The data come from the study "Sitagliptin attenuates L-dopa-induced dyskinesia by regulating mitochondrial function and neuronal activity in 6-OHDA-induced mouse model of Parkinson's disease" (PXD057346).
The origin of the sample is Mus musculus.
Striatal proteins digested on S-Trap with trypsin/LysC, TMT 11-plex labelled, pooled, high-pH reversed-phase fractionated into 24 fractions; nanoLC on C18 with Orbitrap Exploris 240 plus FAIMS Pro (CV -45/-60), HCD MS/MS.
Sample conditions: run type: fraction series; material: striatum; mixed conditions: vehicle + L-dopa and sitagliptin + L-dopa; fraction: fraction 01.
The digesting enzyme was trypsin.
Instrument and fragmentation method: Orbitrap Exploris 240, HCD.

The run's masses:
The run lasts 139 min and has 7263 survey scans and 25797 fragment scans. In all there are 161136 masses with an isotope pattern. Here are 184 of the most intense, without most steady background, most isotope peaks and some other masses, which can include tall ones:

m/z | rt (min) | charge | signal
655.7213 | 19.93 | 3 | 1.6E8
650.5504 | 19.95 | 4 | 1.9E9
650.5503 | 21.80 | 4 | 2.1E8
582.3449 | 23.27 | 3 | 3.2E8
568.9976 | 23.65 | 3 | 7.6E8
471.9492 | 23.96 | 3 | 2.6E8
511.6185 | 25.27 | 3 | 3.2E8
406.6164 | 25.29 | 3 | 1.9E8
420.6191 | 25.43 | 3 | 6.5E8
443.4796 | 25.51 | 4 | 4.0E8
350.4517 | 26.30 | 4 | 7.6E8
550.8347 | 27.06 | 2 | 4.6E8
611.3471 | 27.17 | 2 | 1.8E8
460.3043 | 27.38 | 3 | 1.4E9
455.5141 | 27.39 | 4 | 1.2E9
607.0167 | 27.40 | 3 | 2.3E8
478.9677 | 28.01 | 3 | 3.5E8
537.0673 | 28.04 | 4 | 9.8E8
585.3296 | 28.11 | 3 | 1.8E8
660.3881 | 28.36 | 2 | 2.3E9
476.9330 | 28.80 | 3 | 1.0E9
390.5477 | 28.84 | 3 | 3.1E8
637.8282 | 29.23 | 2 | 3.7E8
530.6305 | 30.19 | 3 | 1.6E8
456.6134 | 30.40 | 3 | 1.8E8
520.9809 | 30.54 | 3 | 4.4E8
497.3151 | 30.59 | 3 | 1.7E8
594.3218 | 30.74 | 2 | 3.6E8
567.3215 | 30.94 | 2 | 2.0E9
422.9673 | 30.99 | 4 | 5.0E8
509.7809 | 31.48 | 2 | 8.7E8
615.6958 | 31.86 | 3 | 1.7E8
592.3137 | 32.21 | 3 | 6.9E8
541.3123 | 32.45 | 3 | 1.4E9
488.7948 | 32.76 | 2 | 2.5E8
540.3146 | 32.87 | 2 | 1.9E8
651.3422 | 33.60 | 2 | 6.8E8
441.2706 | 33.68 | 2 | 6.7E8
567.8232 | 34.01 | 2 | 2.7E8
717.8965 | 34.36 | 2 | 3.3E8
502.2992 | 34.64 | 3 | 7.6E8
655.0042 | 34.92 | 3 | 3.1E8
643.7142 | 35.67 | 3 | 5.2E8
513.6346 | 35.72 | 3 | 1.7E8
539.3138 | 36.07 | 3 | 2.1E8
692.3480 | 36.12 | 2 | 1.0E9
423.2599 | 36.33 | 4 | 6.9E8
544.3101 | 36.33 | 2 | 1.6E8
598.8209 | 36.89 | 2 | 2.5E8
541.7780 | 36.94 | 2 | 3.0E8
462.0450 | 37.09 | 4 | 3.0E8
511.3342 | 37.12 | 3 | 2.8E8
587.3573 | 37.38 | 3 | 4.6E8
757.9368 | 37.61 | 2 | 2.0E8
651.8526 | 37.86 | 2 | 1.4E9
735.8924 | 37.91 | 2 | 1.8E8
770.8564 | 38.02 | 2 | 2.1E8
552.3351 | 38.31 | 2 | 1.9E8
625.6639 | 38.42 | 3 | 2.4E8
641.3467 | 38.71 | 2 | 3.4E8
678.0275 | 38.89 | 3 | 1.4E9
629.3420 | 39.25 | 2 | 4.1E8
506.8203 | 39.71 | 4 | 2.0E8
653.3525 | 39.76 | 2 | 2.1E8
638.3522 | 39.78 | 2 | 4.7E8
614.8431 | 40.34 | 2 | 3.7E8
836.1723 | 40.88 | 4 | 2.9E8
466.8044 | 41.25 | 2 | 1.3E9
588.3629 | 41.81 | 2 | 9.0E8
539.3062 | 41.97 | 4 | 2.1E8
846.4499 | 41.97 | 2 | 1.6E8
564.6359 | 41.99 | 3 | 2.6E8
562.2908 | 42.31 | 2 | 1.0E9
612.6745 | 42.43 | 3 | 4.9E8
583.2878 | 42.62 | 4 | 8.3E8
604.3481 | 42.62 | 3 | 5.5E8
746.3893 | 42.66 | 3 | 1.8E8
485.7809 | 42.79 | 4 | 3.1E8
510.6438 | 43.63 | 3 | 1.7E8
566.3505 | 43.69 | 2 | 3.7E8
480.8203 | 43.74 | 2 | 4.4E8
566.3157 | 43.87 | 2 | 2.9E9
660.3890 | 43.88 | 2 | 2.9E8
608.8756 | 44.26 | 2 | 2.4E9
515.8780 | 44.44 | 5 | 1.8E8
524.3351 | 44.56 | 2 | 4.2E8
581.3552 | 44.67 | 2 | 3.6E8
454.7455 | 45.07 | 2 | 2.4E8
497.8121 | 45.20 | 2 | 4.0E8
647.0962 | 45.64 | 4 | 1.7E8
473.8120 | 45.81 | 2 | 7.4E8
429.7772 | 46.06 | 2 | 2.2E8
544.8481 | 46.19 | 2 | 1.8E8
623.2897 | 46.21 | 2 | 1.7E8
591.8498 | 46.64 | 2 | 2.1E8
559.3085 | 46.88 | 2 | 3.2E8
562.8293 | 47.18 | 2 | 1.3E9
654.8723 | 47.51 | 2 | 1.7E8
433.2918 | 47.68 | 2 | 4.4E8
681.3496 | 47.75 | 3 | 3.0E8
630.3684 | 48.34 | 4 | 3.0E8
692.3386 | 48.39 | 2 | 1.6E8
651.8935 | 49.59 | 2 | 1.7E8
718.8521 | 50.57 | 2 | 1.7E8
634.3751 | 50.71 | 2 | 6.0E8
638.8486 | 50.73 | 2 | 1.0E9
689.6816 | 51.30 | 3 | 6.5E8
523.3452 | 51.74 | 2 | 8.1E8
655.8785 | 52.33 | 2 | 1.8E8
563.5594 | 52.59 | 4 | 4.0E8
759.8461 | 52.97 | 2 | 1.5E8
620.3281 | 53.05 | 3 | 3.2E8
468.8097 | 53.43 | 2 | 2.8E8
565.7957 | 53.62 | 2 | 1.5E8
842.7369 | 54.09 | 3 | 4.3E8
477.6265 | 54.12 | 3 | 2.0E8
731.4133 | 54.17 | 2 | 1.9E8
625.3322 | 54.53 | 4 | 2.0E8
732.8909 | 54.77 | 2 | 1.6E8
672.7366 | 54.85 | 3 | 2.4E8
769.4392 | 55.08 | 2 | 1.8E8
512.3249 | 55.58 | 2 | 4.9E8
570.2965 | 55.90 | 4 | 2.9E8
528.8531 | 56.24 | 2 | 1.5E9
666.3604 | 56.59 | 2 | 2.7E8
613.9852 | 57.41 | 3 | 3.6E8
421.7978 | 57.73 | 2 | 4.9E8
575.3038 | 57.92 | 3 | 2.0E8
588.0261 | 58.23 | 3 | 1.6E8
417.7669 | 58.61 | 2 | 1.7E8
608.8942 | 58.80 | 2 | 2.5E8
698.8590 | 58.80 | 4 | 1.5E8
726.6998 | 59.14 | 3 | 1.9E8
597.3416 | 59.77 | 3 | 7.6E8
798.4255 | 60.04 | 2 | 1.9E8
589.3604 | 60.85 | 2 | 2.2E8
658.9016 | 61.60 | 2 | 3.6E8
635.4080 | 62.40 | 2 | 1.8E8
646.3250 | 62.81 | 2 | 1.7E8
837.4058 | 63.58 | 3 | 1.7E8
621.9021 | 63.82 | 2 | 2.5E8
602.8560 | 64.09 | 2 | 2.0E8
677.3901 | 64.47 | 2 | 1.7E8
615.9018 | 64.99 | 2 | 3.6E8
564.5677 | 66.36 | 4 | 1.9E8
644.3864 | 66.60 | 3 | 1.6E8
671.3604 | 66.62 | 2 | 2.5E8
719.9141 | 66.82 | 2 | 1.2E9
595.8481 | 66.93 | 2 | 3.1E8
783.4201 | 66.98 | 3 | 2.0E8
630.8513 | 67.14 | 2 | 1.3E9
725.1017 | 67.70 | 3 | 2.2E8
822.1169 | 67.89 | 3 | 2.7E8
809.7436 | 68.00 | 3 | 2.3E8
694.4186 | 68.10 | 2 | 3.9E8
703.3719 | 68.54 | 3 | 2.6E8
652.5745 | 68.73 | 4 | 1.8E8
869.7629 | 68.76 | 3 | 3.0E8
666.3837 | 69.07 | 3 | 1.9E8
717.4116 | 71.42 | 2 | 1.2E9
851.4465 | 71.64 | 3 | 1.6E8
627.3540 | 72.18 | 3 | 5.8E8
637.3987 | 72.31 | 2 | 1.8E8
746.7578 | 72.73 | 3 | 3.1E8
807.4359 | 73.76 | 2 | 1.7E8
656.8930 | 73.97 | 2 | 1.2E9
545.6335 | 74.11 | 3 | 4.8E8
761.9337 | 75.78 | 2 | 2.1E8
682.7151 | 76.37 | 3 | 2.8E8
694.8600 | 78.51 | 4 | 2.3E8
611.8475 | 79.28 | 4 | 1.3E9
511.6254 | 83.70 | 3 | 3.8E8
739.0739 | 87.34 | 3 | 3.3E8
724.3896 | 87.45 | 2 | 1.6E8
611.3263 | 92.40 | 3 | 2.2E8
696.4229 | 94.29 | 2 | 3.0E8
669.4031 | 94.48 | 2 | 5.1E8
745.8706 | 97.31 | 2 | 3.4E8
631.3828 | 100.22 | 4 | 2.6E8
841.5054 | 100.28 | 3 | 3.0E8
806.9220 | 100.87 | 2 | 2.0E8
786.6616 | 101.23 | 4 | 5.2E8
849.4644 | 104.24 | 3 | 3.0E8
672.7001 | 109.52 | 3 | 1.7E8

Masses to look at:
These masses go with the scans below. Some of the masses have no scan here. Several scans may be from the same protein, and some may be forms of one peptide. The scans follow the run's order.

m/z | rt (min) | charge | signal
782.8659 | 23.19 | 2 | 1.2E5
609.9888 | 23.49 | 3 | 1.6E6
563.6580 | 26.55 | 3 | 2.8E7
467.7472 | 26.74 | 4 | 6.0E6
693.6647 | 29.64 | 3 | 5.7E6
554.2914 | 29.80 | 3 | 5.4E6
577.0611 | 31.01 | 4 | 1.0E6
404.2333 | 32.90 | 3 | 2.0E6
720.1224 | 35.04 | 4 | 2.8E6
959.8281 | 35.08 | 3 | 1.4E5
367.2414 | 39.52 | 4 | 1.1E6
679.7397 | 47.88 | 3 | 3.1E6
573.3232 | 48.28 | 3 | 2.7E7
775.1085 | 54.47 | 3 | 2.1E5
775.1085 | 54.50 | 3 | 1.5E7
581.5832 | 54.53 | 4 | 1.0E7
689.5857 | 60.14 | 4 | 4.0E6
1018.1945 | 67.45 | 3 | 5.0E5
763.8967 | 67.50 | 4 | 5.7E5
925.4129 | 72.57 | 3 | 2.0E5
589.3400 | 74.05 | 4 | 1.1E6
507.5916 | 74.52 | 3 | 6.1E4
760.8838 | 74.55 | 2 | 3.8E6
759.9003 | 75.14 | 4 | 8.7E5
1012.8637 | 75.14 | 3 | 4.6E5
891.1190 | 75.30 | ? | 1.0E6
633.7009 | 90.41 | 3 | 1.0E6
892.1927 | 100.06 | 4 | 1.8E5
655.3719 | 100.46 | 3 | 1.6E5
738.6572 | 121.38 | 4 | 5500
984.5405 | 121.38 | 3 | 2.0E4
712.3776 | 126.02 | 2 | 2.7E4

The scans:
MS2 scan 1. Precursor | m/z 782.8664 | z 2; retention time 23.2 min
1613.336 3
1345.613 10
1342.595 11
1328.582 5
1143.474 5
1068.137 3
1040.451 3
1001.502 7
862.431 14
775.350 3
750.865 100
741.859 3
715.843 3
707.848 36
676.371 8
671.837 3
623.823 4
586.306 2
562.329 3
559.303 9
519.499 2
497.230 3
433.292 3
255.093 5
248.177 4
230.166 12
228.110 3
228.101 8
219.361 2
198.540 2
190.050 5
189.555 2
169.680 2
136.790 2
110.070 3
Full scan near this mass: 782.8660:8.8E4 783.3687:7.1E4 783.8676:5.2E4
Rank 1: [+42.0106]-M[+15.9949]EEVRGENEGK[+229.1629]
How sure: firm, 99%
Source protein: Transcription elongation factor A protein-like 3 (Tceal3, Q8R0A5)
Ions assigned:
- 433.292: y(2)
- 562.329: y(3)
- 676.371: y(4)
- 862.431: y(6)
- 559.303: y(8)(2+)
- 623.823: y(9)(2+)
- 190.050: b(1)
- 1001.502: y(7)-NH3
- 255.093: b(2)-CH4SO
- 750.865: p-CH4SO(2+)
- 230.166: whole tag

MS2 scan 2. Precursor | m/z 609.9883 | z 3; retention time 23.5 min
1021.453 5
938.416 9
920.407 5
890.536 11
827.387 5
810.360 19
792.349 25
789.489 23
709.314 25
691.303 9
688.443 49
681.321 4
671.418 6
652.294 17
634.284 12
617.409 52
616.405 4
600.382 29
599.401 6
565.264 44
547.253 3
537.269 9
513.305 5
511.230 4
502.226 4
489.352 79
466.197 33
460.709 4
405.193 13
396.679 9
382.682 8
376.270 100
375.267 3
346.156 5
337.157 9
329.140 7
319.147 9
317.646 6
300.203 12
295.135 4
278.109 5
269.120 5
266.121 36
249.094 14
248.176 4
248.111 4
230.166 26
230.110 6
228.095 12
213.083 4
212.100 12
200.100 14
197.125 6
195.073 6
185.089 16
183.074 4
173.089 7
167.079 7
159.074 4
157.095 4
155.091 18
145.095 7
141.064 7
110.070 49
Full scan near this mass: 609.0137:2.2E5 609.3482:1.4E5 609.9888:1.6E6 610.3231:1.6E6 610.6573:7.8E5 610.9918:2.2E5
Rank 1: HQAEVSGTQTTAQLK[+229.1629]
How sure: firm, 99%
Source protein: Neuronal cell adhesion molecule (Nrcam, Q810U4)
Ions assigned:
- 376.270: y(1)
- 489.352: y(2)
- 617.409: y(3)
- 688.443: y(4)
- 789.489: y(5)
- 890.536: y(6)
- 266.121: b(2)
- 337.157: b(3)
- 466.197: b(4)
- 565.264: b(5)
- 652.294: b(6)
- 709.314: b(7)
- 810.360: b(8)
- 938.416: b(9)
- 599.401: y(3)-H2O
- 600.382: y(3)-NH3
- 671.418: y(4)-NH3
- 248.111: b(2)-H2O
- 249.094: b(2)-NH3
- 319.147: b(3)-H2O
- 547.253: b(5)-H2O
- 634.284: b(6)-H2O
- 317.646: b(6)-H2O(2+)
- 691.303: b(7)-H2O
- 346.156: b(7)-H2O(2+)
- 792.349: b(8)-H2O
- 396.679: b(8)-H2O(2+)
- 920.407: b(9)-H2O
- 460.709: b(9)-H2O(2+)
- 1021.453: b(10)-H2O
- 511.230: b(10)-H2O(2+)
- 537.269: a(5)
- 681.321: a(7)
- 141.064: internal GT-H2O
- 145.095: internal TA-CO
- 159.074: internal GT
- 173.089: internal TA
- 200.100: internal QA
- 212.100: internal TQ-H2O
- 230.110: internal TQ
- 329.140: internal QAE
- 110.070: H immonium
- 230.166: whole tag

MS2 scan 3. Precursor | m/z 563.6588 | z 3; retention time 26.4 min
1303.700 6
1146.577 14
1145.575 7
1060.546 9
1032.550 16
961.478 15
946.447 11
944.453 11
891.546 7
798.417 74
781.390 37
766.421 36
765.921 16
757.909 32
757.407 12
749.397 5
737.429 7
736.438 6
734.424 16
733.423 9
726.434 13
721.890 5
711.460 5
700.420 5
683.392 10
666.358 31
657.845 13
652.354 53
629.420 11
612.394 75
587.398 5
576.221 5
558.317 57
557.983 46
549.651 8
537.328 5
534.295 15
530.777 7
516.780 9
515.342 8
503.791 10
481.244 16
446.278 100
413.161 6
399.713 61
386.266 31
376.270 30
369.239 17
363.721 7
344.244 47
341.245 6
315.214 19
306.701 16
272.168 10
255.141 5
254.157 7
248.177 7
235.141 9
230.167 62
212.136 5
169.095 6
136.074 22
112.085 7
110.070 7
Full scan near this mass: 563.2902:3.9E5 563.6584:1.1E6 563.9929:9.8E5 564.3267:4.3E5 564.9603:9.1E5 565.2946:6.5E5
Rank 1: [+229.1629]-RPAEDYVPRK[+229.1629]
How sure: firm, 99%
Source protein: Transcription elongation factor A protein-like 3 (Tceal3, Q8R0A5) (or a close relative)
Ions assigned:
- 376.270: y(1)
- 629.420: y(3)
- 315.214: y(3)(2+)
- 891.546: y(5)
- 446.278: y(5)(2+)
- 503.791: y(6)(2+)
- 1303.700: y(9)
- 652.354: y(9)(2+)
- 386.266: b(1)
- 683.392: b(4)
- 798.417: b(5)
- 399.713: b(5)(2+)
- 961.478: b(6)
- 481.244: b(6)(2+)
- 1060.546: b(7)
- 530.777: b(7)(2+)
- 515.342: y(2)-NH3
- 612.394: y(3)-NH3
- 306.701: y(3)-NH3(2+)
- 711.460: y(4)-NH3
- 537.328: b(3)-NH3
- 781.390: b(5)-NH3
- 944.453: b(6)-NH3
- 1032.550: a(7)
- 557.983: p-NH3(3+)
- 169.095: internal PA
- 254.157: internal PR
- 413.161: internal PAED
- 576.221: internal PAEDY
- 112.085: R-NH3 immonium
- 136.074: Y immonium
- 230.167: whole tag
- 558.317: p-NH3(3+)+i

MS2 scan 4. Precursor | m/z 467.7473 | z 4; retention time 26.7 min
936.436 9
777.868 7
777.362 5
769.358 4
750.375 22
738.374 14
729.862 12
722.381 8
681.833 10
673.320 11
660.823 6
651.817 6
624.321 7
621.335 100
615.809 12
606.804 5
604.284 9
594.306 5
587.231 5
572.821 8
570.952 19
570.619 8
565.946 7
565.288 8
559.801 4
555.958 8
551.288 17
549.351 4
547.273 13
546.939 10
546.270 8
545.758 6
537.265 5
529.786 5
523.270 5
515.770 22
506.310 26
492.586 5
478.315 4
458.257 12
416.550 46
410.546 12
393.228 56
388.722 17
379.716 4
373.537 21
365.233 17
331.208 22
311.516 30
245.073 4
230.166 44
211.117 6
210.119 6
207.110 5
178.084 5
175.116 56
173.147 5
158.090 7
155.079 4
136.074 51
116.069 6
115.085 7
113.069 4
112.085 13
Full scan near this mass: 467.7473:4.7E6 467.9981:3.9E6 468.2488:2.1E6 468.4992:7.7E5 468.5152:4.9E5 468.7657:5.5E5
Rank 1: [+229.1629]-YLDEADRDK[+229.1629]ER
How sure: firm, 99%
Source protein: High mobility group protein 20A (Hmg20a, Q9DC33)
Ions assigned:
- 175.116: y(1)
- 331.208: y(3)(2+)
- 388.722: y(4)(2+)
- 311.516: y(5)(3+)
- 559.801: y(7)(2+)
- 373.537: y(7)(3+)
- 624.321: y(8)(2+)
- 416.550: y(8)(3+)
- 681.833: y(9)(2+)
- 738.374: y(10)(2+)
- 492.586: y(10)(3+)
- 393.228: b(1)
- 506.310: b(2)
- 621.335: b(3)
- 750.375: b(4)
- 936.436: b(6)
- 604.284: b(8)(2+)
- 565.288: b(10)(3+)
- 158.090: y(1)-NH3
- 379.716: y(4)-H2O(2+)
- 458.257: y(5)-NH3(2+)
- 515.770: y(6)-NH3(2+)
- 551.288: y(7)-NH3(2+)
- 615.809: y(8)-NH3(2+)
- 673.320: y(9)-NH3(2+)
- 729.862: y(10)-NH3(2+)
- 365.233: a(1)
- 478.315: a(2)
- 722.381: a(4)
- 245.073: internal DE
- 112.085: R-NH3 immonium
- 136.074: Y immonium
- 230.166: whole tag

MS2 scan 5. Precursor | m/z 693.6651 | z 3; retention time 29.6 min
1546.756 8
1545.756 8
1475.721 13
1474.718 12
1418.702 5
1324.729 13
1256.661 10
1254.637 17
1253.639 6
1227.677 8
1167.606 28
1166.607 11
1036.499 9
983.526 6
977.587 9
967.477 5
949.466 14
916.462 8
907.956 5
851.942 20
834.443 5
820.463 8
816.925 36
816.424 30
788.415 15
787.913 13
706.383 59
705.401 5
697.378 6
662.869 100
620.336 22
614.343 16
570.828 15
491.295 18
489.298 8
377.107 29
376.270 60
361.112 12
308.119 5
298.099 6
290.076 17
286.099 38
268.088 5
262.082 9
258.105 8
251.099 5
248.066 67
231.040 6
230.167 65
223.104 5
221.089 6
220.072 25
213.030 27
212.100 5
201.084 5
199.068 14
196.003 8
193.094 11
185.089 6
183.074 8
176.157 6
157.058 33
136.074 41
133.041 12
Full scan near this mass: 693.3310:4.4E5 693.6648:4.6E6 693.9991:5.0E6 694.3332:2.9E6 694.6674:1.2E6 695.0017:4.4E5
Rank 1: SC[+57.0215]EAGYSPSYK[+229.1629]EDK[+229.1629]
How sure: firm, 99%
Source protein: Cathepsin B (Ctsb, P10605)
Ions assigned:
- 376.270: y(1)
- 491.295: y(2)
- 620.336: y(3)
- 977.587: y(4)
- 489.298: y(4)(2+)
- 570.828: y(5)(2+)
- 1227.677: y(6)
- 614.343: y(6)(2+)
- 1324.729: y(7)
- 662.869: y(7)(2+)
- 706.383: y(8)(2+)
- 787.913: y(9)(2+)
- 816.424: y(10)(2+)
- 851.942: y(11)(2+)
- 916.462: y(12)(2+)
- 248.066: b(2)
- 377.107: b(3)
- 697.378: y(8)-H2O(2+)
- 907.956: y(12)-NH3(2+)
- 220.072: a(2)
- 183.074: internal EA-H2O
- 185.089: internal SP
- 193.094: internal GY-CO
- 201.084: internal EA
- 221.089: internal GY
- 223.104: internal YS-CO
- 251.099: internal YS
- 258.105: internal EAG
- 262.082: internal C[+57.0215]E-CO
- 290.076: internal C[+57.0215]E
- 308.119: internal GYS
- 361.112: internal C[+57.0215]EA
- 705.401: internal PSYK[+229.1629]
- 834.443: internal PSYK[+229.1629]E
- 949.466: internal PSYK[+229.1629]ED
- 133.041: C(cam) immonium
- 136.074: Y immonium
- 230.167: whole tag
- 788.415: y(9)(2+)+i
- 816.925: y(10)(2+)+i

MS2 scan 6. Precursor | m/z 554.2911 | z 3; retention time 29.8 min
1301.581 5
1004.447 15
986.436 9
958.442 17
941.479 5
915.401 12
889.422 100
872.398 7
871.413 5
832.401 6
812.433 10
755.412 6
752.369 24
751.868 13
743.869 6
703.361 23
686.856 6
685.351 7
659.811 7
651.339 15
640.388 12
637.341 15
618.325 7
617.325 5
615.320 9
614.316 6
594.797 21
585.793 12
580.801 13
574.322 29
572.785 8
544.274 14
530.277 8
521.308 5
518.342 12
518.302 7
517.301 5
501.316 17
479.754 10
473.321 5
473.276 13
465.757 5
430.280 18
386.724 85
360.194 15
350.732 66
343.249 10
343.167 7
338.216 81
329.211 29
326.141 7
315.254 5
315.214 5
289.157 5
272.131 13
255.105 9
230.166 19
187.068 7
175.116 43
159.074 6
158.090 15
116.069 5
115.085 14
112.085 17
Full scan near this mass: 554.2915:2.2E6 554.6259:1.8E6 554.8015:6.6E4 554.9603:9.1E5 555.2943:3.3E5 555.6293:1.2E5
Rank 1: [+229.1629]-ISARN[+0.9840]GEETLANR
How sure: firm, 99%
Source protein: Glypican-5 (Gpc5, Q8CAL5)
Ions assigned:
- 175.116: y(1)
- 289.157: y(2)
- 360.194: y(3)
- 473.276: y(4)
- 574.322: y(5)
- 703.361: y(6)
- 832.401: y(7)
- 889.422: y(8)
- 1004.447: y(9)
- 659.811: y(12)(2+)
- 343.249: b(1)
- 430.280: b(2)
- 501.316: b(3)
- 329.211: b(4)(2+)
- 386.724: b(5)(2+)
- 479.754: b(7)(2+)
- 544.274: b(8)(2+)
- 594.797: b(9)(2+)
- 651.339: b(10)(2+)
- 686.856: b(11)(2+)
- 158.090: y(1)-NH3
- 272.131: y(2)-NH3
- 343.167: y(3)-NH3
- 685.351: y(6)-H2O
- 871.413: y(8)-H2O
- 872.398: y(8)-NH3
- 986.436: y(9)-H2O
- 1301.581: y(12)-NH3
- 640.388: b(4)-NH3
- 755.412: b(5)-NH3
- 812.433: b(6)-NH3
- 941.479: b(7)-NH3
- 585.793: b(9)-H2O(2+)
- 315.254: a(1)
- 473.321: a(3)
- 159.074: internal SA
- 187.068: internal GE
- 112.085: R-NH3 immonium
- 230.166: whole tag

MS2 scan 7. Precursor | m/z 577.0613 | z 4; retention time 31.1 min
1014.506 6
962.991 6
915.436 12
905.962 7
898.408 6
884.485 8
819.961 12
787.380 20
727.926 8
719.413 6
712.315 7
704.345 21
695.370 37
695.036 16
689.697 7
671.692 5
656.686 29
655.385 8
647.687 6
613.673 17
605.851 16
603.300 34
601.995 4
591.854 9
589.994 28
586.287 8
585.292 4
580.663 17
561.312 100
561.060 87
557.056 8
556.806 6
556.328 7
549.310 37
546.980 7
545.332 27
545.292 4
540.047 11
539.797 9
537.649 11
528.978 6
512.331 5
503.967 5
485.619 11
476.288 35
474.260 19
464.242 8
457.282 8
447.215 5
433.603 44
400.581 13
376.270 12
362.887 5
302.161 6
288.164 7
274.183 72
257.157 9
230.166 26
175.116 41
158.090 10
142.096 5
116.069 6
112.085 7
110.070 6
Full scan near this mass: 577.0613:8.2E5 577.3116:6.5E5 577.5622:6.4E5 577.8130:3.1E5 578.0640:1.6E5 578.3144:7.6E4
Rank 1: [+229.1629]-GC[+57.0215]RPGK[+229.1629]IVQM[+15.9949]TEAEVR
How sure: firm, 99%
Source protein: Serine/threonine-protein phosphatase PP1-beta catalytic subunit (Ppp1cb, P62141)
Ions assigned:
- 175.116: y(1)
- 274.183: y(2)
- 474.260: y(4)
- 603.300: y(5)
- 704.345: y(6)
- 447.215: b(2)
- 302.161: b(3)(2+)
- 727.926: b(9)(2+)
- 485.619: b(9)(3+)
- 158.090: y(1)-NH3
- 257.157: y(2)-NH3
- 585.292: y(5)-H2O
- 787.380: y(7)-CH4SO
- 915.436: y(8)-CH4SO
- 1014.506: y(9)-CH4SO
- 586.287: b(3)-NH3
- 549.310: b(6)-NH3(2+)
- 605.851: b(7)-NH3(2+)
- 655.385: b(8)-NH3(2+)
- 719.413: b(9)-NH3(2+)
- 561.060: p-CH4SO(4+)
- 512.331: internal PGK[+229.1629]
- 112.085: R-NH3 immonium
- 230.166: whole tag
- 561.312: p-CH4SO(4+)+i

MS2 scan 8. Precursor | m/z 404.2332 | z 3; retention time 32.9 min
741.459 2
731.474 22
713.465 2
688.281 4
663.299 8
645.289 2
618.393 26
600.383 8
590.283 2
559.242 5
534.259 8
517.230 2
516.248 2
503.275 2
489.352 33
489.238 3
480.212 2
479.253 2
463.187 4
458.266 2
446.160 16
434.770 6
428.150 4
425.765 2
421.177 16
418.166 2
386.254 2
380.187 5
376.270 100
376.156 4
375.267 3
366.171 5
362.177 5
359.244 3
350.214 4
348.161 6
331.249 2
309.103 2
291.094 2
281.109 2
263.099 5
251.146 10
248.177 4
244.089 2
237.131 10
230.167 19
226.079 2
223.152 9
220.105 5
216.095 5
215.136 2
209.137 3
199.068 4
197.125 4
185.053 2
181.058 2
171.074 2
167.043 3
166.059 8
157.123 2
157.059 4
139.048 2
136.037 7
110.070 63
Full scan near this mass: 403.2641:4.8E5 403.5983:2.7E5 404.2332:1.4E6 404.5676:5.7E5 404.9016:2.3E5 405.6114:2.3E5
Rank 1: NEVHLEIK[+229.1629]
How sure: firm, 99%
Source protein: Neuronal cell adhesion molecule (Nrcam, Q810U4)
Ions assigned:
- 376.270: y(1)
- 489.352: y(2)
- 618.393: y(3)
- 731.474: y(4)
- 434.770: y(5)(2+)
- 244.089: b(2)
- 480.212: b(4)
- 359.244: y(1)-NH3
- 600.383: y(3)-H2O
- 713.465: y(4)-H2O
- 425.765: y(5)-H2O(2+)
- 226.079: b(2)-H2O
- 463.187: b(4)-NH3
- 216.095: a(2)
- 209.137: internal VH-CO
- 223.152: internal HL-CO
- 237.131: internal VH
- 251.146: internal HL
- 348.161: internal EVH-H2O
- 350.214: internal VHL
- 362.177: internal HLE-H2O
- 366.171: internal EVH
- 380.187: internal HLE
- 479.253: internal EVHL
- 110.070: H immonium
- 230.167: whole tag

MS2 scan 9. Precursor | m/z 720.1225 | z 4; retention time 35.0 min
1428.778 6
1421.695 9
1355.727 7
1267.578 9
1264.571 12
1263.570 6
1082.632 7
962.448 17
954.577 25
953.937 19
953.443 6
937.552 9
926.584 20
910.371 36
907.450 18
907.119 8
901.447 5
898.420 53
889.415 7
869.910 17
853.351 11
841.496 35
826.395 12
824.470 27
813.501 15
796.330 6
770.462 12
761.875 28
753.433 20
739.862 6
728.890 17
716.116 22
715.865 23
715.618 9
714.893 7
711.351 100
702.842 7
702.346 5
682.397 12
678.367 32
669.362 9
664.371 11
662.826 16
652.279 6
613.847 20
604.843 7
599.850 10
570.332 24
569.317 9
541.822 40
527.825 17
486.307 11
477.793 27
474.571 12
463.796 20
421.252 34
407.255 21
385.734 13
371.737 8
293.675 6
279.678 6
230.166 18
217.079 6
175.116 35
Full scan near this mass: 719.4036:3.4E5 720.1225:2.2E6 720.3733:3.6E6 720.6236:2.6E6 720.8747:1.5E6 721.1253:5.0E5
Rank 1: [+229.1629]-ARELAALQGSETPGK[+229.1629]GGGSSSSSER
How sure: firm, 99%
Source protein: Muscarinic acetylcholine receptor M1 (Chrm1, P12657)
Ions assigned:
- 175.116: y(1)
- 652.279: y(6)
- 796.330: y(8)
- 853.351: y(9)
- 910.371: y(10)
- 662.826: y(12)(2+)
- 1421.695: y(13)
- 711.351: y(13)(2+)
- 474.571: y(13)(3+)
- 761.875: y(14)(2+)
- 826.395: y(15)(2+)
- 869.910: y(16)(2+)
- 898.420: y(17)(2+)
- 962.448: y(18)(2+)
- 293.675: b(3)(2+)
- 770.462: b(5)
- 385.734: b(5)(2+)
- 841.496: b(6)
- 421.252: b(6)(2+)
- 954.577: b(7)
- 477.793: b(7)(2+)
- 1082.632: b(8)
- 541.822: b(8)(2+)
- 570.332: b(9)(2+)
- 613.847: b(10)(2+)
- 1355.727: b(11)
- 678.367: b(11)(2+)
- 728.890: b(12)(2+)
- 702.346: y(13)-H2O(2+)
- 702.842: y(13)-NH3(2+)
- 889.415: y(17)-H2O(2+)
- 953.443: y(18)-H2O(2+)
- 953.937: y(18)-NH3(2+)
- 569.317: b(3)-NH3
- 682.397: b(4)-NH3
- 753.433: b(5)-NH3
- 824.470: b(6)-NH3
- 937.552: b(7)-NH3
- 604.843: b(10)-H2O(2+)
- 669.362: b(11)-H2O(2+)
- 813.501: a(6)
- 926.584: a(7)
- 715.618: p-H2O(4+)
- 715.865: p-NH3(4+)
- 217.079: internal SE
- 230.166: whole tag
- 716.116: p-NH3(4+)+i

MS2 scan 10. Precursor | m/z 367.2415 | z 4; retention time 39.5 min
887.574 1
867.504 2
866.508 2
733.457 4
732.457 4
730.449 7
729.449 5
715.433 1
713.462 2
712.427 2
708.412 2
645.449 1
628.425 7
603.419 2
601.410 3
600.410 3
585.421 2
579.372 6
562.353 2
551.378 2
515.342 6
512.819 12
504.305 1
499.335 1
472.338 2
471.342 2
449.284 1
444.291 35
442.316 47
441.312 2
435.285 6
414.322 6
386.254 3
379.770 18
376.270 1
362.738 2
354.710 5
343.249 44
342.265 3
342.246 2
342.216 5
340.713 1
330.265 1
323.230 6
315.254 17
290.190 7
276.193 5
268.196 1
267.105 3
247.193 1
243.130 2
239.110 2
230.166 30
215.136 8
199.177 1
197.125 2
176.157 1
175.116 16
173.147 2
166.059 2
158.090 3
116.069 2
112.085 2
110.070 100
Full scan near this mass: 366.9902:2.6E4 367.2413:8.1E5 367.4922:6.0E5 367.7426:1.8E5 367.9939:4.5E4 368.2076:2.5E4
Rank 1: [+229.1629]-IVHEILK[+229.1629]R
How sure: firm, 99%
Source protein: Anoctamin-2 (Ano2, Q8CFW1)
Ions assigned:
- 175.116: y(1)
- 645.449: y(3)
- 323.230: y(3)(2+)
- 379.770: y(4)(2+)
- 887.574: y(5)
- 444.291: y(5)(2+)
- 512.819: y(6)(2+)
- 342.216: y(6)(3+)
- 562.353: y(7)(2+)
- 343.249: b(1)
- 442.316: b(2)
- 579.372: b(3)
- 290.190: b(3)(2+)
- 708.412: b(4)
- 354.710: b(4)(2+)
- 158.090: y(1)-NH3
- 515.342: y(2)-NH3
- 628.425: y(3)-NH3
- 435.285: y(5)-H2O(2+)
- 504.305: y(6)-NH3(2+)
- 315.254: a(1)
- 414.322: a(2)
- 551.378: a(3)
- 362.738: p-H2O(4+)
- 215.136: internal EI-CO
- 239.110: internal HE-CO
- 243.130: internal EI
- 267.105: internal HE
- 471.342: internal LK[+229.1629]
- 713.462: internal EILK[+229.1629]
- 110.070: H immonium
- 112.085: R-NH3 immonium
- 230.166: whole tag

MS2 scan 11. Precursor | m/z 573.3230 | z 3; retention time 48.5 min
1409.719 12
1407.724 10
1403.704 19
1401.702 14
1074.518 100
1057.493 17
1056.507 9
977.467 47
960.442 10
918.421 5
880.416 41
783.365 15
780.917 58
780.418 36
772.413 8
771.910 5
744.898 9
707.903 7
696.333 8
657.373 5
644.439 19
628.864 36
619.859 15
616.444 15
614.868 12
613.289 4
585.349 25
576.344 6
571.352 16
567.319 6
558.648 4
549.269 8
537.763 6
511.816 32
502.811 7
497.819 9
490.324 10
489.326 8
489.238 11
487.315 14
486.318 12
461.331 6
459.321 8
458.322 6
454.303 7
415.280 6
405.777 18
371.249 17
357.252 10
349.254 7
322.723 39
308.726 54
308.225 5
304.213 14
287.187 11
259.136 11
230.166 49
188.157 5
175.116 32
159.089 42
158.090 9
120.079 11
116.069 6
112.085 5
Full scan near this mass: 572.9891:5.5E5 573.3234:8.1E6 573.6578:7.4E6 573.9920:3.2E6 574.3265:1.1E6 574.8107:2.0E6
Rank 1: [+229.1629]-GK[+229.1629]PPPSFSWTR
How sure: firm, 99%
Source protein: Neuronal cell adhesion molecule (Nrcam, Q810U4)
Ions assigned:
- 175.116: y(1)
- 549.269: y(4)
- 696.333: y(5)
- 783.365: y(6)
- 880.416: y(7)
- 977.467: y(8)
- 489.238: y(8)(2+)
- 1074.518: y(9)
- 537.763: y(9)(2+)
- 287.187: b(1)
- 644.439: b(2)
- 322.723: b(2)(2+)
- 371.249: b(3)(2+)
- 511.816: b(6)(2+)
- 585.349: b(7)(2+)
- 628.864: b(8)(2+)
- 158.090: y(1)-NH3
- 259.136: y(2)-NH3
- 960.442: y(8)-NH3
- 1056.507: y(9)-H2O
- 1057.493: y(9)-NH3
- 502.811: b(6)-H2O(2+)
- 576.344: b(7)-H2O(2+)
- 619.859: b(8)-H2O(2+)
- 616.444: a(2)
- 567.319: p-H2O(3+)
- 613.289: internal PPPSFS
- 112.085: R-NH3 immonium
- 120.079: F immonium
- 159.089: W immonium
- 230.166: whole tag

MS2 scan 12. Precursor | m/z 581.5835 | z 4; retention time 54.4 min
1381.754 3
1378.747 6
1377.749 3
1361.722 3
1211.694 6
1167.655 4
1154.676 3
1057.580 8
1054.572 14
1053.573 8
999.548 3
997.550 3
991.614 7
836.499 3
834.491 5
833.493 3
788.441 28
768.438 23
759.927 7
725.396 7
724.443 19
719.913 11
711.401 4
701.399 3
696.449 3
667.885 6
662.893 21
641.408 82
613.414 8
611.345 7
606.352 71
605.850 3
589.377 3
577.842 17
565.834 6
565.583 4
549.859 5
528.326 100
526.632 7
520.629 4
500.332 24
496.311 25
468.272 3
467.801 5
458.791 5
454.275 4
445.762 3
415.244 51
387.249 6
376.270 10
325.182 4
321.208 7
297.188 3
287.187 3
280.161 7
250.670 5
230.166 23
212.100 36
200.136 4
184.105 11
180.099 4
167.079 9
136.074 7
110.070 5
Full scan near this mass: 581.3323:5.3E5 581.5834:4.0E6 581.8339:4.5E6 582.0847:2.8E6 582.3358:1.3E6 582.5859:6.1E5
Rank 1: [+229.1629]-GQILM[+15.9949]PNIGYGSNK[+229.1629]K[+229.1629]
How sure: firm, 99%
Source protein: Large ribosomal subunit protein eL32 (Rpl32, P62911)
Ions assigned:
- 376.270: y(1)
- 467.801: y(4)(2+)
- 991.614: y(5)
- 496.311: y(5)(2+)
- 1154.676: y(6)
- 577.842: y(6)(2+)
- 1211.694: y(7)
- 606.352: y(7)(2+)
- 662.893: y(8)(2+)
- 719.913: y(9)(2+)
- 768.438: y(10)(2+)
- 287.187: b(1)
- 415.244: b(2)
- 528.326: b(3)
- 641.408: b(4)
- 788.441: b(5)
- 458.791: y(4)-H2O(2+)
- 711.401: y(9)-NH3(2+)
- 759.927: y(10)-NH3(2+)
- 724.443: b(5)-CH4SO
- 387.249: a(2)
- 500.332: a(3)
- 613.414: a(4)
- 565.583: p-CH4SO(4+)
- 184.105: internal PN-CO
- 212.100: internal PN
- 325.182: internal PNI
- 136.074: Y immonium
- 230.166: whole tag
- 565.834: p-CH4SO(4+)+i

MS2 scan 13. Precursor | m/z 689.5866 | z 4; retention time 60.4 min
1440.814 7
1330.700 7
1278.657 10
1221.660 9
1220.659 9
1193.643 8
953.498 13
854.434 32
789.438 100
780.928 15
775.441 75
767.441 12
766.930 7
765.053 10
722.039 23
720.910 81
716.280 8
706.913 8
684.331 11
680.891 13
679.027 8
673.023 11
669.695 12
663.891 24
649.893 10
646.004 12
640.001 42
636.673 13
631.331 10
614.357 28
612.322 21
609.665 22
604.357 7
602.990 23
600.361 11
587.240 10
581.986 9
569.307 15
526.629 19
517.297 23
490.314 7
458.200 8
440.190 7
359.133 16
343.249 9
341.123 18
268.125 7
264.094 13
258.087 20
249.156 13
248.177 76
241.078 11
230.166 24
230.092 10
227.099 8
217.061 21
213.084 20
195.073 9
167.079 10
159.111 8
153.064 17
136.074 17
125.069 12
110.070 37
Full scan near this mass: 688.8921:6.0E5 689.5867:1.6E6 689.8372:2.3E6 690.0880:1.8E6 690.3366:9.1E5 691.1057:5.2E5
Rank 1: no peptide assigned

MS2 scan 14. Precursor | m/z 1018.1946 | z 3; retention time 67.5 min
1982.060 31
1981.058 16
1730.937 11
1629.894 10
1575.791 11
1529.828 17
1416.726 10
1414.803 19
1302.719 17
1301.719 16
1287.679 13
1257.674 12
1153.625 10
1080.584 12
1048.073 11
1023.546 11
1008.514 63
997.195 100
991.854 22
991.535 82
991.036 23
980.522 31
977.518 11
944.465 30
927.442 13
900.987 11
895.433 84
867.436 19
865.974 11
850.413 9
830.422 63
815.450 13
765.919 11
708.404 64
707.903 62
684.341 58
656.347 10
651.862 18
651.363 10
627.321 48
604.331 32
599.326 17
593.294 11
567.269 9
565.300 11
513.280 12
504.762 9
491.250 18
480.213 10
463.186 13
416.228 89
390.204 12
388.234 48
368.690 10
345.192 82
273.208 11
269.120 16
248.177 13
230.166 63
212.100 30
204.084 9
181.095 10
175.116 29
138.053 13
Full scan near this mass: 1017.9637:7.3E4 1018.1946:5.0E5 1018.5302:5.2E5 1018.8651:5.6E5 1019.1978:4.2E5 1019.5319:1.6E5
Rank 1: [+229.1629]-DAPNGPNLPM[+15.9949]ATVDIK[+229.1629]NPEITTNR
How sure: firm, 99%
Source protein: Actin nucleation-promoting factor WASL (Wasl, Q91YD9)
Ions assigned:
- 175.116: y(1)
- 390.204: y(3)
- 491.250: y(4)
- 604.331: y(5)
- 830.422: y(7)
- 944.465: y(8)
- 1301.719: y(9)
- 651.363: y(9)(2+)
- 1414.803: y(10)
- 707.903: y(10)(2+)
- 1529.828: y(11)
- 900.987: y(14)(2+)
- 345.192: b(1)
- 416.228: b(2)
- 513.280: b(3)
- 627.321: b(4)
- 684.341: b(5)
- 895.433: b(7)
- 1008.514: b(8)
- 927.442: y(8)-NH3
- 1981.058: y(16)-CH4SO
- 388.234: a(2)
- 599.326: a(4)
- 656.347: a(5)
- 867.436: a(7)
- 980.522: a(8)
- 212.100: internal PN
- 269.120: internal PNG
- 480.213: internal PNGPN
- 593.294: internal PNGPNL
- 230.166: whole tag
- 708.404: y(10)(2+)+i
- 1302.719: y(9)+i
- 1982.060: y(16)-CH4SO+i

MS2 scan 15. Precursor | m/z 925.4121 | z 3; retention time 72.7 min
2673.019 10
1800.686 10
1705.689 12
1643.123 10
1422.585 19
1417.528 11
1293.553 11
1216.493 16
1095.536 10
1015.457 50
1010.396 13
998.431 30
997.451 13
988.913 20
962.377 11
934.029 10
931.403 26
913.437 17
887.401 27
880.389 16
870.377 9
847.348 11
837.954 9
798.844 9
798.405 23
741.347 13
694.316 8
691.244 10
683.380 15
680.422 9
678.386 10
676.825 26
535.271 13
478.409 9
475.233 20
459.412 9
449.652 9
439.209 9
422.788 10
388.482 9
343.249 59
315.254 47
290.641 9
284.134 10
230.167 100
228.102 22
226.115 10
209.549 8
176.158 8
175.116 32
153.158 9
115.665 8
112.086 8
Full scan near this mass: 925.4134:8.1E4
Rank 1: [+229.1629]-LPQDDDRPADEYDQPWEWNR
How sure: firm, 99%
Source protein: SH2 domain-containing adapter protein B (Shb, Q6PD21)
Ions assigned:
- 175.116: y(1)
- 475.233: y(3)
- 887.401: y(6)
- 1015.457: y(7)
- 1293.553: y(9)
- 1422.585: y(10)
- 1705.689: y(13)
- 931.403: y(14)(2+)
- 988.913: y(15)(2+)
- 1216.493: y(19)(2+)
- 343.249: b(1)
- 683.380: b(4)
- 798.405: b(5)
- 913.437: b(6)
- 535.271: b(7)(2+)
- 676.825: b(10)(2+)
- 741.347: b(11)(2+)
- 880.389: b(13)(2+)
- 870.377: y(6)-NH3
- 997.451: y(7)-H2O
- 998.431: y(7)-NH3
- 315.254: a(1)
- 226.115: internal PQ
- 284.134: internal PW
- 691.244: internal PADEYD
- 112.086: R-NH3 immonium
- 230.167: whole tag

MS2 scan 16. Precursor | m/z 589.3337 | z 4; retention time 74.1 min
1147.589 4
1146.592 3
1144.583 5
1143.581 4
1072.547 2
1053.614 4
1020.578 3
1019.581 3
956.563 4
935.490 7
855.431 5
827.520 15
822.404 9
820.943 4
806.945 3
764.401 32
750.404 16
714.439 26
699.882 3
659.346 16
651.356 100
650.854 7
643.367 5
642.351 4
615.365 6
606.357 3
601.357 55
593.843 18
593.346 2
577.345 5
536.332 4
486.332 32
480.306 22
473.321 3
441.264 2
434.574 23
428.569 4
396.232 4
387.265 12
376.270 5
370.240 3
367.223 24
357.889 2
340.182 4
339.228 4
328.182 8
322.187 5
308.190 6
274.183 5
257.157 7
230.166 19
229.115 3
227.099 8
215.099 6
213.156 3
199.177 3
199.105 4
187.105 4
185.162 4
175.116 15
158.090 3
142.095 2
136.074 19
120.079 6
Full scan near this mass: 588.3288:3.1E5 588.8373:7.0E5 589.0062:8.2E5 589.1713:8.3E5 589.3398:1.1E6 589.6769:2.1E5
Rank 1: [+229.1629]-HLYAK[+229.1629]DDPELIDVLVR
How sure: firm, 99%
Source protein: Superkiller complex protein 3 (Skic3, F8VPK0)
Ions assigned:
- 175.116: y(1)
- 274.183: y(2)
- 387.265: y(3)
- 486.332: y(4)
- 601.357: y(5)
- 714.439: y(6)
- 827.520: y(7)
- 956.563: y(8)
- 1053.614: y(9)
- 367.223: b(1)
- 480.306: b(2)
- 643.367: b(3)
- 322.187: b(3)(2+)
- 536.332: b(5)(2+)
- 357.889: b(5)(3+)
- 593.843: b(6)(2+)
- 396.232: b(6)(3+)
- 651.356: b(7)(2+)
- 434.574: b(7)(3+)
- 699.882: b(8)(2+)
- 764.401: b(9)(2+)
- 820.943: b(10)(2+)
- 158.090: y(1)-NH3
- 257.157: y(2)-NH3
- 370.240: y(3)-NH3
- 642.351: b(7)-H2O(2+)
- 339.228: a(1)
- 185.162: internal VL-CO
- 187.105: internal DV-CO
- 199.105: internal PE-CO
- 213.156: internal VL
- 215.099: internal DV
- 227.099: internal PE
- 229.115: internal ID
- 328.182: internal IDV
- 340.182: internal PEL
- 441.264: internal LIDV
- 659.346: internal AK[+229.1629]DD
- 136.074: Y immonium
- 230.166: whole tag

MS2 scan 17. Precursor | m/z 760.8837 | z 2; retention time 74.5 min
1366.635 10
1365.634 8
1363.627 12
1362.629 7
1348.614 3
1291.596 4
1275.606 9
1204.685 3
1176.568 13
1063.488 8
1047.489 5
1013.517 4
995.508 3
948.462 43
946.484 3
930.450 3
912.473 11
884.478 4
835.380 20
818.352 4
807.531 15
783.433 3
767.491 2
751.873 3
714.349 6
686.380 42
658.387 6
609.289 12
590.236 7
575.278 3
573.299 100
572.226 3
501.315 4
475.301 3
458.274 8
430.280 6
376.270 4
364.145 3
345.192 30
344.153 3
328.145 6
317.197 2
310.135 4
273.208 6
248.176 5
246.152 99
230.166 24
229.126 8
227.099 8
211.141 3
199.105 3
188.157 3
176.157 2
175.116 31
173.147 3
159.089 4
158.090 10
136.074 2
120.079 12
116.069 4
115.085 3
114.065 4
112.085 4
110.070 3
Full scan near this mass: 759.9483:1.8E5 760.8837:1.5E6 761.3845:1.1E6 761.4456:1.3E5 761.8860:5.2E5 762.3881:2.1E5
Rank 1: [+229.1629]-DIDLPETFDAR
How sure: firm, 99%
Source protein: Cathepsin B (Ctsb, P10605)
Ions assigned:
- 175.116: y(1)
- 246.152: y(2)
- 609.289: y(5)
- 835.380: y(7)
- 948.462: y(8)
- 1063.488: y(9)
- 1176.568: y(10)
- 345.192: b(1)
- 458.274: b(2)
- 573.299: b(3)
- 686.380: b(4)
- 783.433: b(5)
- 912.473: b(6)
- 1013.517: b(7)
- 1275.606: b(9)
- 158.090: y(1)-NH3
- 229.126: y(2)-NH3
- 344.153: y(3)-NH3
- 818.352: y(7)-NH3
- 930.450: y(8)-H2O
- 995.508: b(7)-H2O
- 317.197: a(1)
- 430.280: a(2)
- 658.387: a(4)
- 884.478: a(6)
- 751.873: p-H2O(2+)
- 199.105: internal PE-CO
- 211.141: internal LP
- 227.099: internal PE
- 310.135: internal PET-H2O
- 328.145: internal PET
- 364.145: internal TFD
- 590.236: internal PETFD
- 112.085: R-NH3 immonium
- 120.079: F immonium
- 230.166: whole tag

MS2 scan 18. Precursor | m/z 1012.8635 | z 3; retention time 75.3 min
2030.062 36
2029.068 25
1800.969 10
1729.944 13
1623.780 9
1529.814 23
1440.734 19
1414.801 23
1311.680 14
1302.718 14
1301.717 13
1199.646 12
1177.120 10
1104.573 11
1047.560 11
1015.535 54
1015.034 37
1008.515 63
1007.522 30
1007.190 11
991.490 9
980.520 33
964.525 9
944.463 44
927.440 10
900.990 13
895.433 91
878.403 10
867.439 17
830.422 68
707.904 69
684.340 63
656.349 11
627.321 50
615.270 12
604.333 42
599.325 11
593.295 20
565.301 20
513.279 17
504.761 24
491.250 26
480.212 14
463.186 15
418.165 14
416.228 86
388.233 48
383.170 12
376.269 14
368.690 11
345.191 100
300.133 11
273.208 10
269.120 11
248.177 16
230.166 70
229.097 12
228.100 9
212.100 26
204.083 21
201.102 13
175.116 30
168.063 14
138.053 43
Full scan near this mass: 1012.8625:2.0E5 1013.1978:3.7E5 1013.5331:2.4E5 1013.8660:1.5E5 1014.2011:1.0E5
Compared with scan 14, the neutral mass is about 15.99 Da lighter. Shared peaks include scan 14's y(5), y(7), y(8), y(9), y(10), y(10)(2+), y(11) and y(14)(2+).
Rank 1: [+229.1629]-DAPNGPNLPMATVDIK[+229.1629]NPEITTNR
How sure: firm, 99%
Source protein: Actin nucleation-promoting factor WASL (Wasl, Q91YD9)
Ions assigned:
- 175.116: y(1)
- 491.250: y(4)
- 604.333: y(5)
- 830.422: y(7)
- 944.463: y(8)
- 1301.717: y(9)
- 1414.801: y(10)
- 707.904: y(10)(2+)
- 1529.814: y(11)
- 1729.944: y(13)
- 1800.969: y(14)
- 900.990: y(14)(2+)
- 2029.068: y(16)
- 1015.034: y(16)(2+)
- 1177.120: y(19)(2+)
- 345.191: b(1)
- 416.228: b(2)
- 513.279: b(3)
- 627.321: b(4)
- 684.340: b(5)
- 895.433: b(7)
- 1008.515: b(8)
- 927.440: y(8)-NH3
- 878.403: b(7)-NH3
- 991.490: b(8)-NH3
- 388.233: a(2)
- 599.325: a(4)
- 656.349: a(5)
- 867.439: a(7)
- 980.520: a(8)
- 1007.190: p-NH3(3+)
- 201.102: internal PM-CO
- 212.100: internal PN
- 229.097: internal PM
- 269.120: internal PNG
- 300.133: internal PMA
- 480.212: internal PNGPN
- 593.295: internal PNGPNL
- 615.270: internal PMATVD
- 230.166: whole tag
- 1007.522: p-NH3(3+)+i
- 1015.535: y(16)(2+)+i
- 1302.718: y(9)+i
- 2030.062: y(16)+i

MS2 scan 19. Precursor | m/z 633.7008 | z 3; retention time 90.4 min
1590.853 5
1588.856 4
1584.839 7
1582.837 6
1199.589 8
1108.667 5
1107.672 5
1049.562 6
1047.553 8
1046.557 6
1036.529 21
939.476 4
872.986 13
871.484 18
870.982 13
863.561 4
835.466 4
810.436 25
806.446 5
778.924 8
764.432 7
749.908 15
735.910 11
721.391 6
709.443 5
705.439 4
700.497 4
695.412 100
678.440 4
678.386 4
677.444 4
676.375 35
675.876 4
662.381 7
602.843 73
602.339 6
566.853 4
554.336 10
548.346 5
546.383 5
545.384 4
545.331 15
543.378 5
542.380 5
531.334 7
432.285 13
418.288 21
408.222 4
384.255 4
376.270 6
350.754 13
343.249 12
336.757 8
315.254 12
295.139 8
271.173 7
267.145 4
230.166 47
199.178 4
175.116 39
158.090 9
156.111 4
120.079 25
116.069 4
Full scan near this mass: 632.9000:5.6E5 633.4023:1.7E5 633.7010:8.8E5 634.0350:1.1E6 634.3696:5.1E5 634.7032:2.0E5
Rank 1: [+229.1629]-IK[+229.1629]YPEN[+0.9840]FFLLR
How sure: firm, 99%
Source protein: Serine/threonine-protein phosphatase PP1-beta catalytic subunit (Ppp1cb, P62141) (or a close relative)
Ions assigned:
- 175.116: y(1)
- 548.346: y(4)
- 695.412: y(5)
- 810.436: y(6)
- 939.476: y(7)
- 1036.529: y(8)
- 1199.589: y(9)
- 778.924: y(10)(2+)
- 343.249: b(1)
- 700.497: b(2)
- 350.754: b(2)(2+)
- 863.561: b(3)
- 432.285: b(3)(2+)
- 545.331: b(5)(2+)
- 602.843: b(6)(2+)
- 676.375: b(7)(2+)
- 749.908: b(8)(2+)
- 806.446: b(9)(2+)
- 158.090: y(1)-NH3
- 271.173: y(2)-NH3
- 384.255: y(3)-NH3
- 678.386: y(5)-NH3
- 315.254: a(1)
- 267.145: internal FF-CO
- 295.139: internal FF
- 408.222: internal FFL
- 120.079: F immonium
- 230.166: whole tag

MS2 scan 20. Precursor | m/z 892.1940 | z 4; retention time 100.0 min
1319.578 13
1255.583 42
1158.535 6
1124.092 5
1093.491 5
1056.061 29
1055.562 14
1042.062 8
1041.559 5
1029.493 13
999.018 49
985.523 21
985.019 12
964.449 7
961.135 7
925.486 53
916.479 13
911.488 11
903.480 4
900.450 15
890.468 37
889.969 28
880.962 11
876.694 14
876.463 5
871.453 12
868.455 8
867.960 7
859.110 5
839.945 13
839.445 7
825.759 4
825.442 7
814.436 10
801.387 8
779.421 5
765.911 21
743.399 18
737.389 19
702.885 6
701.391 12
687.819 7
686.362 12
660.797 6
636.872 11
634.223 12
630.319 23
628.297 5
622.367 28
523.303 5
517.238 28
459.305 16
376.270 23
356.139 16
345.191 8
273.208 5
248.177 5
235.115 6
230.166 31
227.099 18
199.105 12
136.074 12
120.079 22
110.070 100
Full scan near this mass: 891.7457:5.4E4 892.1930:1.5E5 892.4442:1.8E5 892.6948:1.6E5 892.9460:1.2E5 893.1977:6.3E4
Rank 1: [+229.1629]-DGDLIATK[+229.1629]EEFTAFLHPEEYDYM[+15.9949]K[+229.1629]
How sure: firm, 99%
Source protein: Calumenin (Calu, O35887)
Ions assigned:
- 376.270: y(1)
- 523.303: y(2)
- 686.362: y(3)
- 801.387: y(4)
- 964.449: y(5)
- 1093.491: y(6)
- 1319.578: y(8)
- 345.191: b(1)
- 517.238: b(3)
- 630.319: b(4)
- 743.399: b(5)
- 814.436: b(6)
- 636.872: b(8)(2+)
- 701.391: b(9)(2+)
- 765.911: b(10)(2+)
- 839.445: b(11)(2+)
- 889.969: b(12)(2+)
- 925.486: b(13)(2+)
- 999.018: b(14)(2+)
- 1055.562: b(15)(2+)
- 1124.092: b(16)(2+)
- 459.305: y(2)-CH4SO
- 622.367: y(3)-CH4SO
- 737.389: y(4)-CH4SO
- 900.450: y(5)-CH4SO
- 1029.493: y(6)-CH4SO
- 1158.535: y(7)-CH4SO
- 1255.583: y(8)-CH4SO
- 880.962: b(12)-H2O(2+)
- 916.479: b(13)-H2O(2+)
- 199.105: internal PE-CO
- 227.099: internal PE
- 235.115: internal HP
- 356.139: internal PEE
- 634.223: internal PEEYD
- 110.070: H immonium
- 120.079: F immonium
- 136.074: Y immonium
- 230.166: whole tag
- 839.945: b(11)(2+)+i
- 890.468: b(12)(2+)+i
- 1056.061: b(15)(2+)+i

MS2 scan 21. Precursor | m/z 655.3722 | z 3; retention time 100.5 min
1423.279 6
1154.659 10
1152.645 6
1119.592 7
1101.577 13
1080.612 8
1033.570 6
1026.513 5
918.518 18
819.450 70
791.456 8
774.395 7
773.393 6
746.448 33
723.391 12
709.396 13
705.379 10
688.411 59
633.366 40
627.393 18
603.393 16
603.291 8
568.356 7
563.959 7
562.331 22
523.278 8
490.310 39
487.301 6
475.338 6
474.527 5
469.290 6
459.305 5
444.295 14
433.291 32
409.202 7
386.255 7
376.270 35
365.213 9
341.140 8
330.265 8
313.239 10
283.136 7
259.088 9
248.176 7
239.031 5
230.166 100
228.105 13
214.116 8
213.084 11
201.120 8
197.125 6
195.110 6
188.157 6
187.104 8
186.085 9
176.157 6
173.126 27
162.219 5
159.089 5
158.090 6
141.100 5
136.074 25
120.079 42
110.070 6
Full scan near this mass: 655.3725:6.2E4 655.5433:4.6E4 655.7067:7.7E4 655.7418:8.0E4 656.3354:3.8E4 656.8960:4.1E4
Rank 1: [+229.1629]-LTPFMVNSVLAEGK[+229.1629]
How sure: firm, 99%
Source protein: F-box DNA helicase 1 (Fbh1, Q8K2I9)
Ions assigned:
- 376.270: y(1)
- 433.291: y(2)
- 562.331: y(3)
- 633.366: y(4)
- 746.448: y(5)
- 444.295: b(2)
- 688.411: b(4)
- 819.450: b(5)
- 918.518: b(6)
- 1119.592: b(8)
- 365.213: y(5)-NH3(2+)
- 1101.577: b(8)-H2O
- 791.456: a(5)
- 187.104: internal SV
- 214.116: internal VN
- 120.079: F immonium
- 230.166: whole tag

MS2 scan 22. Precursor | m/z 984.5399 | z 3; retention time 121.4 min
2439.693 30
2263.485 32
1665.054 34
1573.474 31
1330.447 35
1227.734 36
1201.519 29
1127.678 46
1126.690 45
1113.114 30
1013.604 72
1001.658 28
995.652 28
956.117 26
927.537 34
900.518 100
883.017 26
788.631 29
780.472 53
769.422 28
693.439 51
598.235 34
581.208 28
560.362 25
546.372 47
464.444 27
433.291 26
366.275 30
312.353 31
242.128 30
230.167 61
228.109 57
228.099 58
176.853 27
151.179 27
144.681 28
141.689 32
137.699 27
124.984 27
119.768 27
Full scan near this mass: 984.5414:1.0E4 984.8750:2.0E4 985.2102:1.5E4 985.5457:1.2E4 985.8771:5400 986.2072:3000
Rank 1: [+229.1629]-VTNVGSLLLTPQENESLFSFLGK[+229.1629]
How sure: good, 90%
Source protein: Actin nucleation-promoting factor WASL (Wasl, Q91YD9)
Ions assigned:
- 433.291: y(2)
- 546.372: y(3)
- 693.439: y(4)
- 780.472: y(5)
- 927.537: y(6)
- 900.518: b(7)
- 1013.604: b(8)
- 1126.690: b(9)
- 1227.734: b(10)
- 769.422: b(6)-H2O
- 598.235: internal PQENE
- 230.167: whole tag

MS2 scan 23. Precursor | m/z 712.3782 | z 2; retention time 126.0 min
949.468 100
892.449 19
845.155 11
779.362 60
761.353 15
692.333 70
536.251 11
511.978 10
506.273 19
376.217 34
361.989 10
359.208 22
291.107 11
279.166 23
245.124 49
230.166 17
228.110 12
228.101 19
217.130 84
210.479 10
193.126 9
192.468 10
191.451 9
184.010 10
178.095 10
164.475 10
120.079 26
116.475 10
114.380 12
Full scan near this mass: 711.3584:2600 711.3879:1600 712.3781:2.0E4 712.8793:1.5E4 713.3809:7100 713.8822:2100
Rank 1: [+229.1629]-EFADSLGVPFL
How sure: firm, 99%
Source protein: Ras-related protein Rab-1B (Rab1b, Q9D1G1)
Ions assigned:
- 279.166: y(2)
- 376.217: y(3)
- 359.208: b(1)
- 506.273: b(2)
- 692.333: b(4)
- 779.362: b(5)
- 892.449: b(6)
- 949.468: b(7)
- 761.353: b(5)-H2O
- 217.130: internal PF-CO
- 245.124: internal PF
- 120.079: F immonium
- 230.166: whole tag

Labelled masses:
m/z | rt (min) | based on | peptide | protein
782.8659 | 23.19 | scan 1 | [+42.0106]-M[+15.9949]EEVRGENEGK[+229.1629] | Tceal3
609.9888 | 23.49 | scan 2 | HQAEVSGTQTTAQLK[+229.1629] | Nrcam
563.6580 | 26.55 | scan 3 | [+229.1629]-RPAEDYVPRK[+229.1629] | Tceal3 (or a close relative)
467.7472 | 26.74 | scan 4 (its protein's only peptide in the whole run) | [+229.1629]-YLDEADRDK[+229.1629]ER | Hmg20a (rests on one peptide)
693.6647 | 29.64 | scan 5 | SC[+57.0215]EAGYSPSYK[+229.1629]EDK[+229.1629] | Ctsb
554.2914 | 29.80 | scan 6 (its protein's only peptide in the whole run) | [+229.1629]-ISARN[+0.9840]GEETLANR | Gpc5 (rests on one peptide)
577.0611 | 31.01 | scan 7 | [+229.1629]-GC[+57.0215]RPGK[+229.1629]IVQM[+15.9949]TEAEVR | Ppp1cb
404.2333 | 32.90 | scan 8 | NEVHLEIK[+229.1629] | Nrcam
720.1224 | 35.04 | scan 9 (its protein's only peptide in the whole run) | [+229.1629]-ARELAALQGSETPGK[+229.1629]GGGSSSSSER | Chrm1 (rests on one peptide)
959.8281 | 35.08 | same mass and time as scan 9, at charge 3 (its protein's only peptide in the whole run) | [+229.1629]-ARELAALQGSETPGK[+229.1629]GGGSSSSSER | Chrm1 (rests on one peptide)
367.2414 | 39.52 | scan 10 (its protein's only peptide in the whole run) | [+229.1629]-IVHEILK[+229.1629]R | Ano2 (rests on one peptide)
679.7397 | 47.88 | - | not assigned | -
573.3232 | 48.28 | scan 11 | [+229.1629]-GK[+229.1629]PPPSFSWTR | Nrcam
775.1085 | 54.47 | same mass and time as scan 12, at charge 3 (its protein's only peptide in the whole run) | [+229.1629]-GQILM[+15.9949]PNIGYGSNK[+229.1629]K[+229.1629] | Rpl32 (rests on one peptide)
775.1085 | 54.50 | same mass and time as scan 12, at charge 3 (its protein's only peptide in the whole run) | [+229.1629]-GQILM[+15.9949]PNIGYGSNK[+229.1629]K[+229.1629] | Rpl32 (rests on one peptide)
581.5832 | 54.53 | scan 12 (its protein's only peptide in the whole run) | [+229.1629]-GQILM[+15.9949]PNIGYGSNK[+229.1629]K[+229.1629] | Rpl32 (rests on one peptide)
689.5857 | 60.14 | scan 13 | not assigned | -
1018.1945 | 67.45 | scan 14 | [+229.1629]-DAPNGPNLPM[+15.9949]ATVDIK[+229.1629]NPEITTNR | Wasl
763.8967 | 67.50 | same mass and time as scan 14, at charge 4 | [+229.1629]-DAPNGPNLPM[+15.9949]ATVDIK[+229.1629]NPEITTNR | Wasl
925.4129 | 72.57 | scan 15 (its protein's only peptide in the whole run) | [+229.1629]-LPQDDDRPADEYDQPWEWNR | Shb (rests on one peptide)
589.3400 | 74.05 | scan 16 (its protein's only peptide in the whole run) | [+229.1629]-HLYAK[+229.1629]DDPELIDVLVR | Skic3 (rests on one peptide)
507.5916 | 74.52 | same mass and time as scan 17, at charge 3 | [+229.1629]-DIDLPETFDAR | Ctsb
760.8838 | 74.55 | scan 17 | [+229.1629]-DIDLPETFDAR | Ctsb
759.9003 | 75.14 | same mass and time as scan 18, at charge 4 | [+229.1629]-DAPNGPNLPMATVDIK[+229.1629]NPEITTNR | Wasl
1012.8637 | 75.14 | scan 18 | [+229.1629]-DAPNGPNLPMATVDIK[+229.1629]NPEITTNR | Wasl
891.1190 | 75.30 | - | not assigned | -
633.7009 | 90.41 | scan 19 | [+229.1629]-IK[+229.1629]YPEN[+0.9840]FFLLR | Ppp1cb (or a close relative)
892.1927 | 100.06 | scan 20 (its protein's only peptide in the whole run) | [+229.1629]-DGDLIATK[+229.1629]EEFTAFLHPEEYDYM[+15.9949]K[+229.1629] | Calu (rests on one peptide)
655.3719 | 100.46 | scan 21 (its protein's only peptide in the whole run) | [+229.1629]-LTPFMVNSVLAEGK[+229.1629] | Fbh1 (rests on one peptide)
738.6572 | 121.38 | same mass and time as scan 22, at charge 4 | [+229.1629]-VTNVGSLLLTPQENESLFSFLGK[+229.1629] | Wasl
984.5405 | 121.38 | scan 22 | [+229.1629]-VTNVGSLLLTPQENESLFSFLGK[+229.1629] | Wasl
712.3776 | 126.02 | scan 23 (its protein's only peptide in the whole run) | [+229.1629]-EFADSLGVPFL | Rab1b (rests on one peptide)

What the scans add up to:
- Scans 1 and 3: 2 peptides of Transcription elongation factor A protein-like 3 (Tceal3, Q8R0A5). These scans cover residues 1-11 and 99-108 of its 200 residues. 1 of the peptides could also come from a close relative.
- Scans 2, 8 and 11: 3 peptides of Neuronal cell adhesion molecule (Nrcam, Q810U4). These scans cover residues 66-76, 530-537 and 690-704 of its 1256 residues.
- Scans 5 and 17: 2 peptides of Cathepsin B (Ctsb, P10605). These scans cover residues 77-87 and 210-223 of its 339 residues.
- Scans 7 and 19: 2 peptides of Serine/threonine-protein phosphatase PP1-beta catalytic subunit (Ppp1cb, P62141). These scans cover residues 20-35 and 111-121 of its 327 residues. 1 of the peptides could also come from a close relative.
- Scans 14, 18 and 22: 2 peptides of Actin nucleation-promoting factor WASL (Wasl, Q91YD9). These scans cover residues 11-33 and 147-170 of its 501 residues.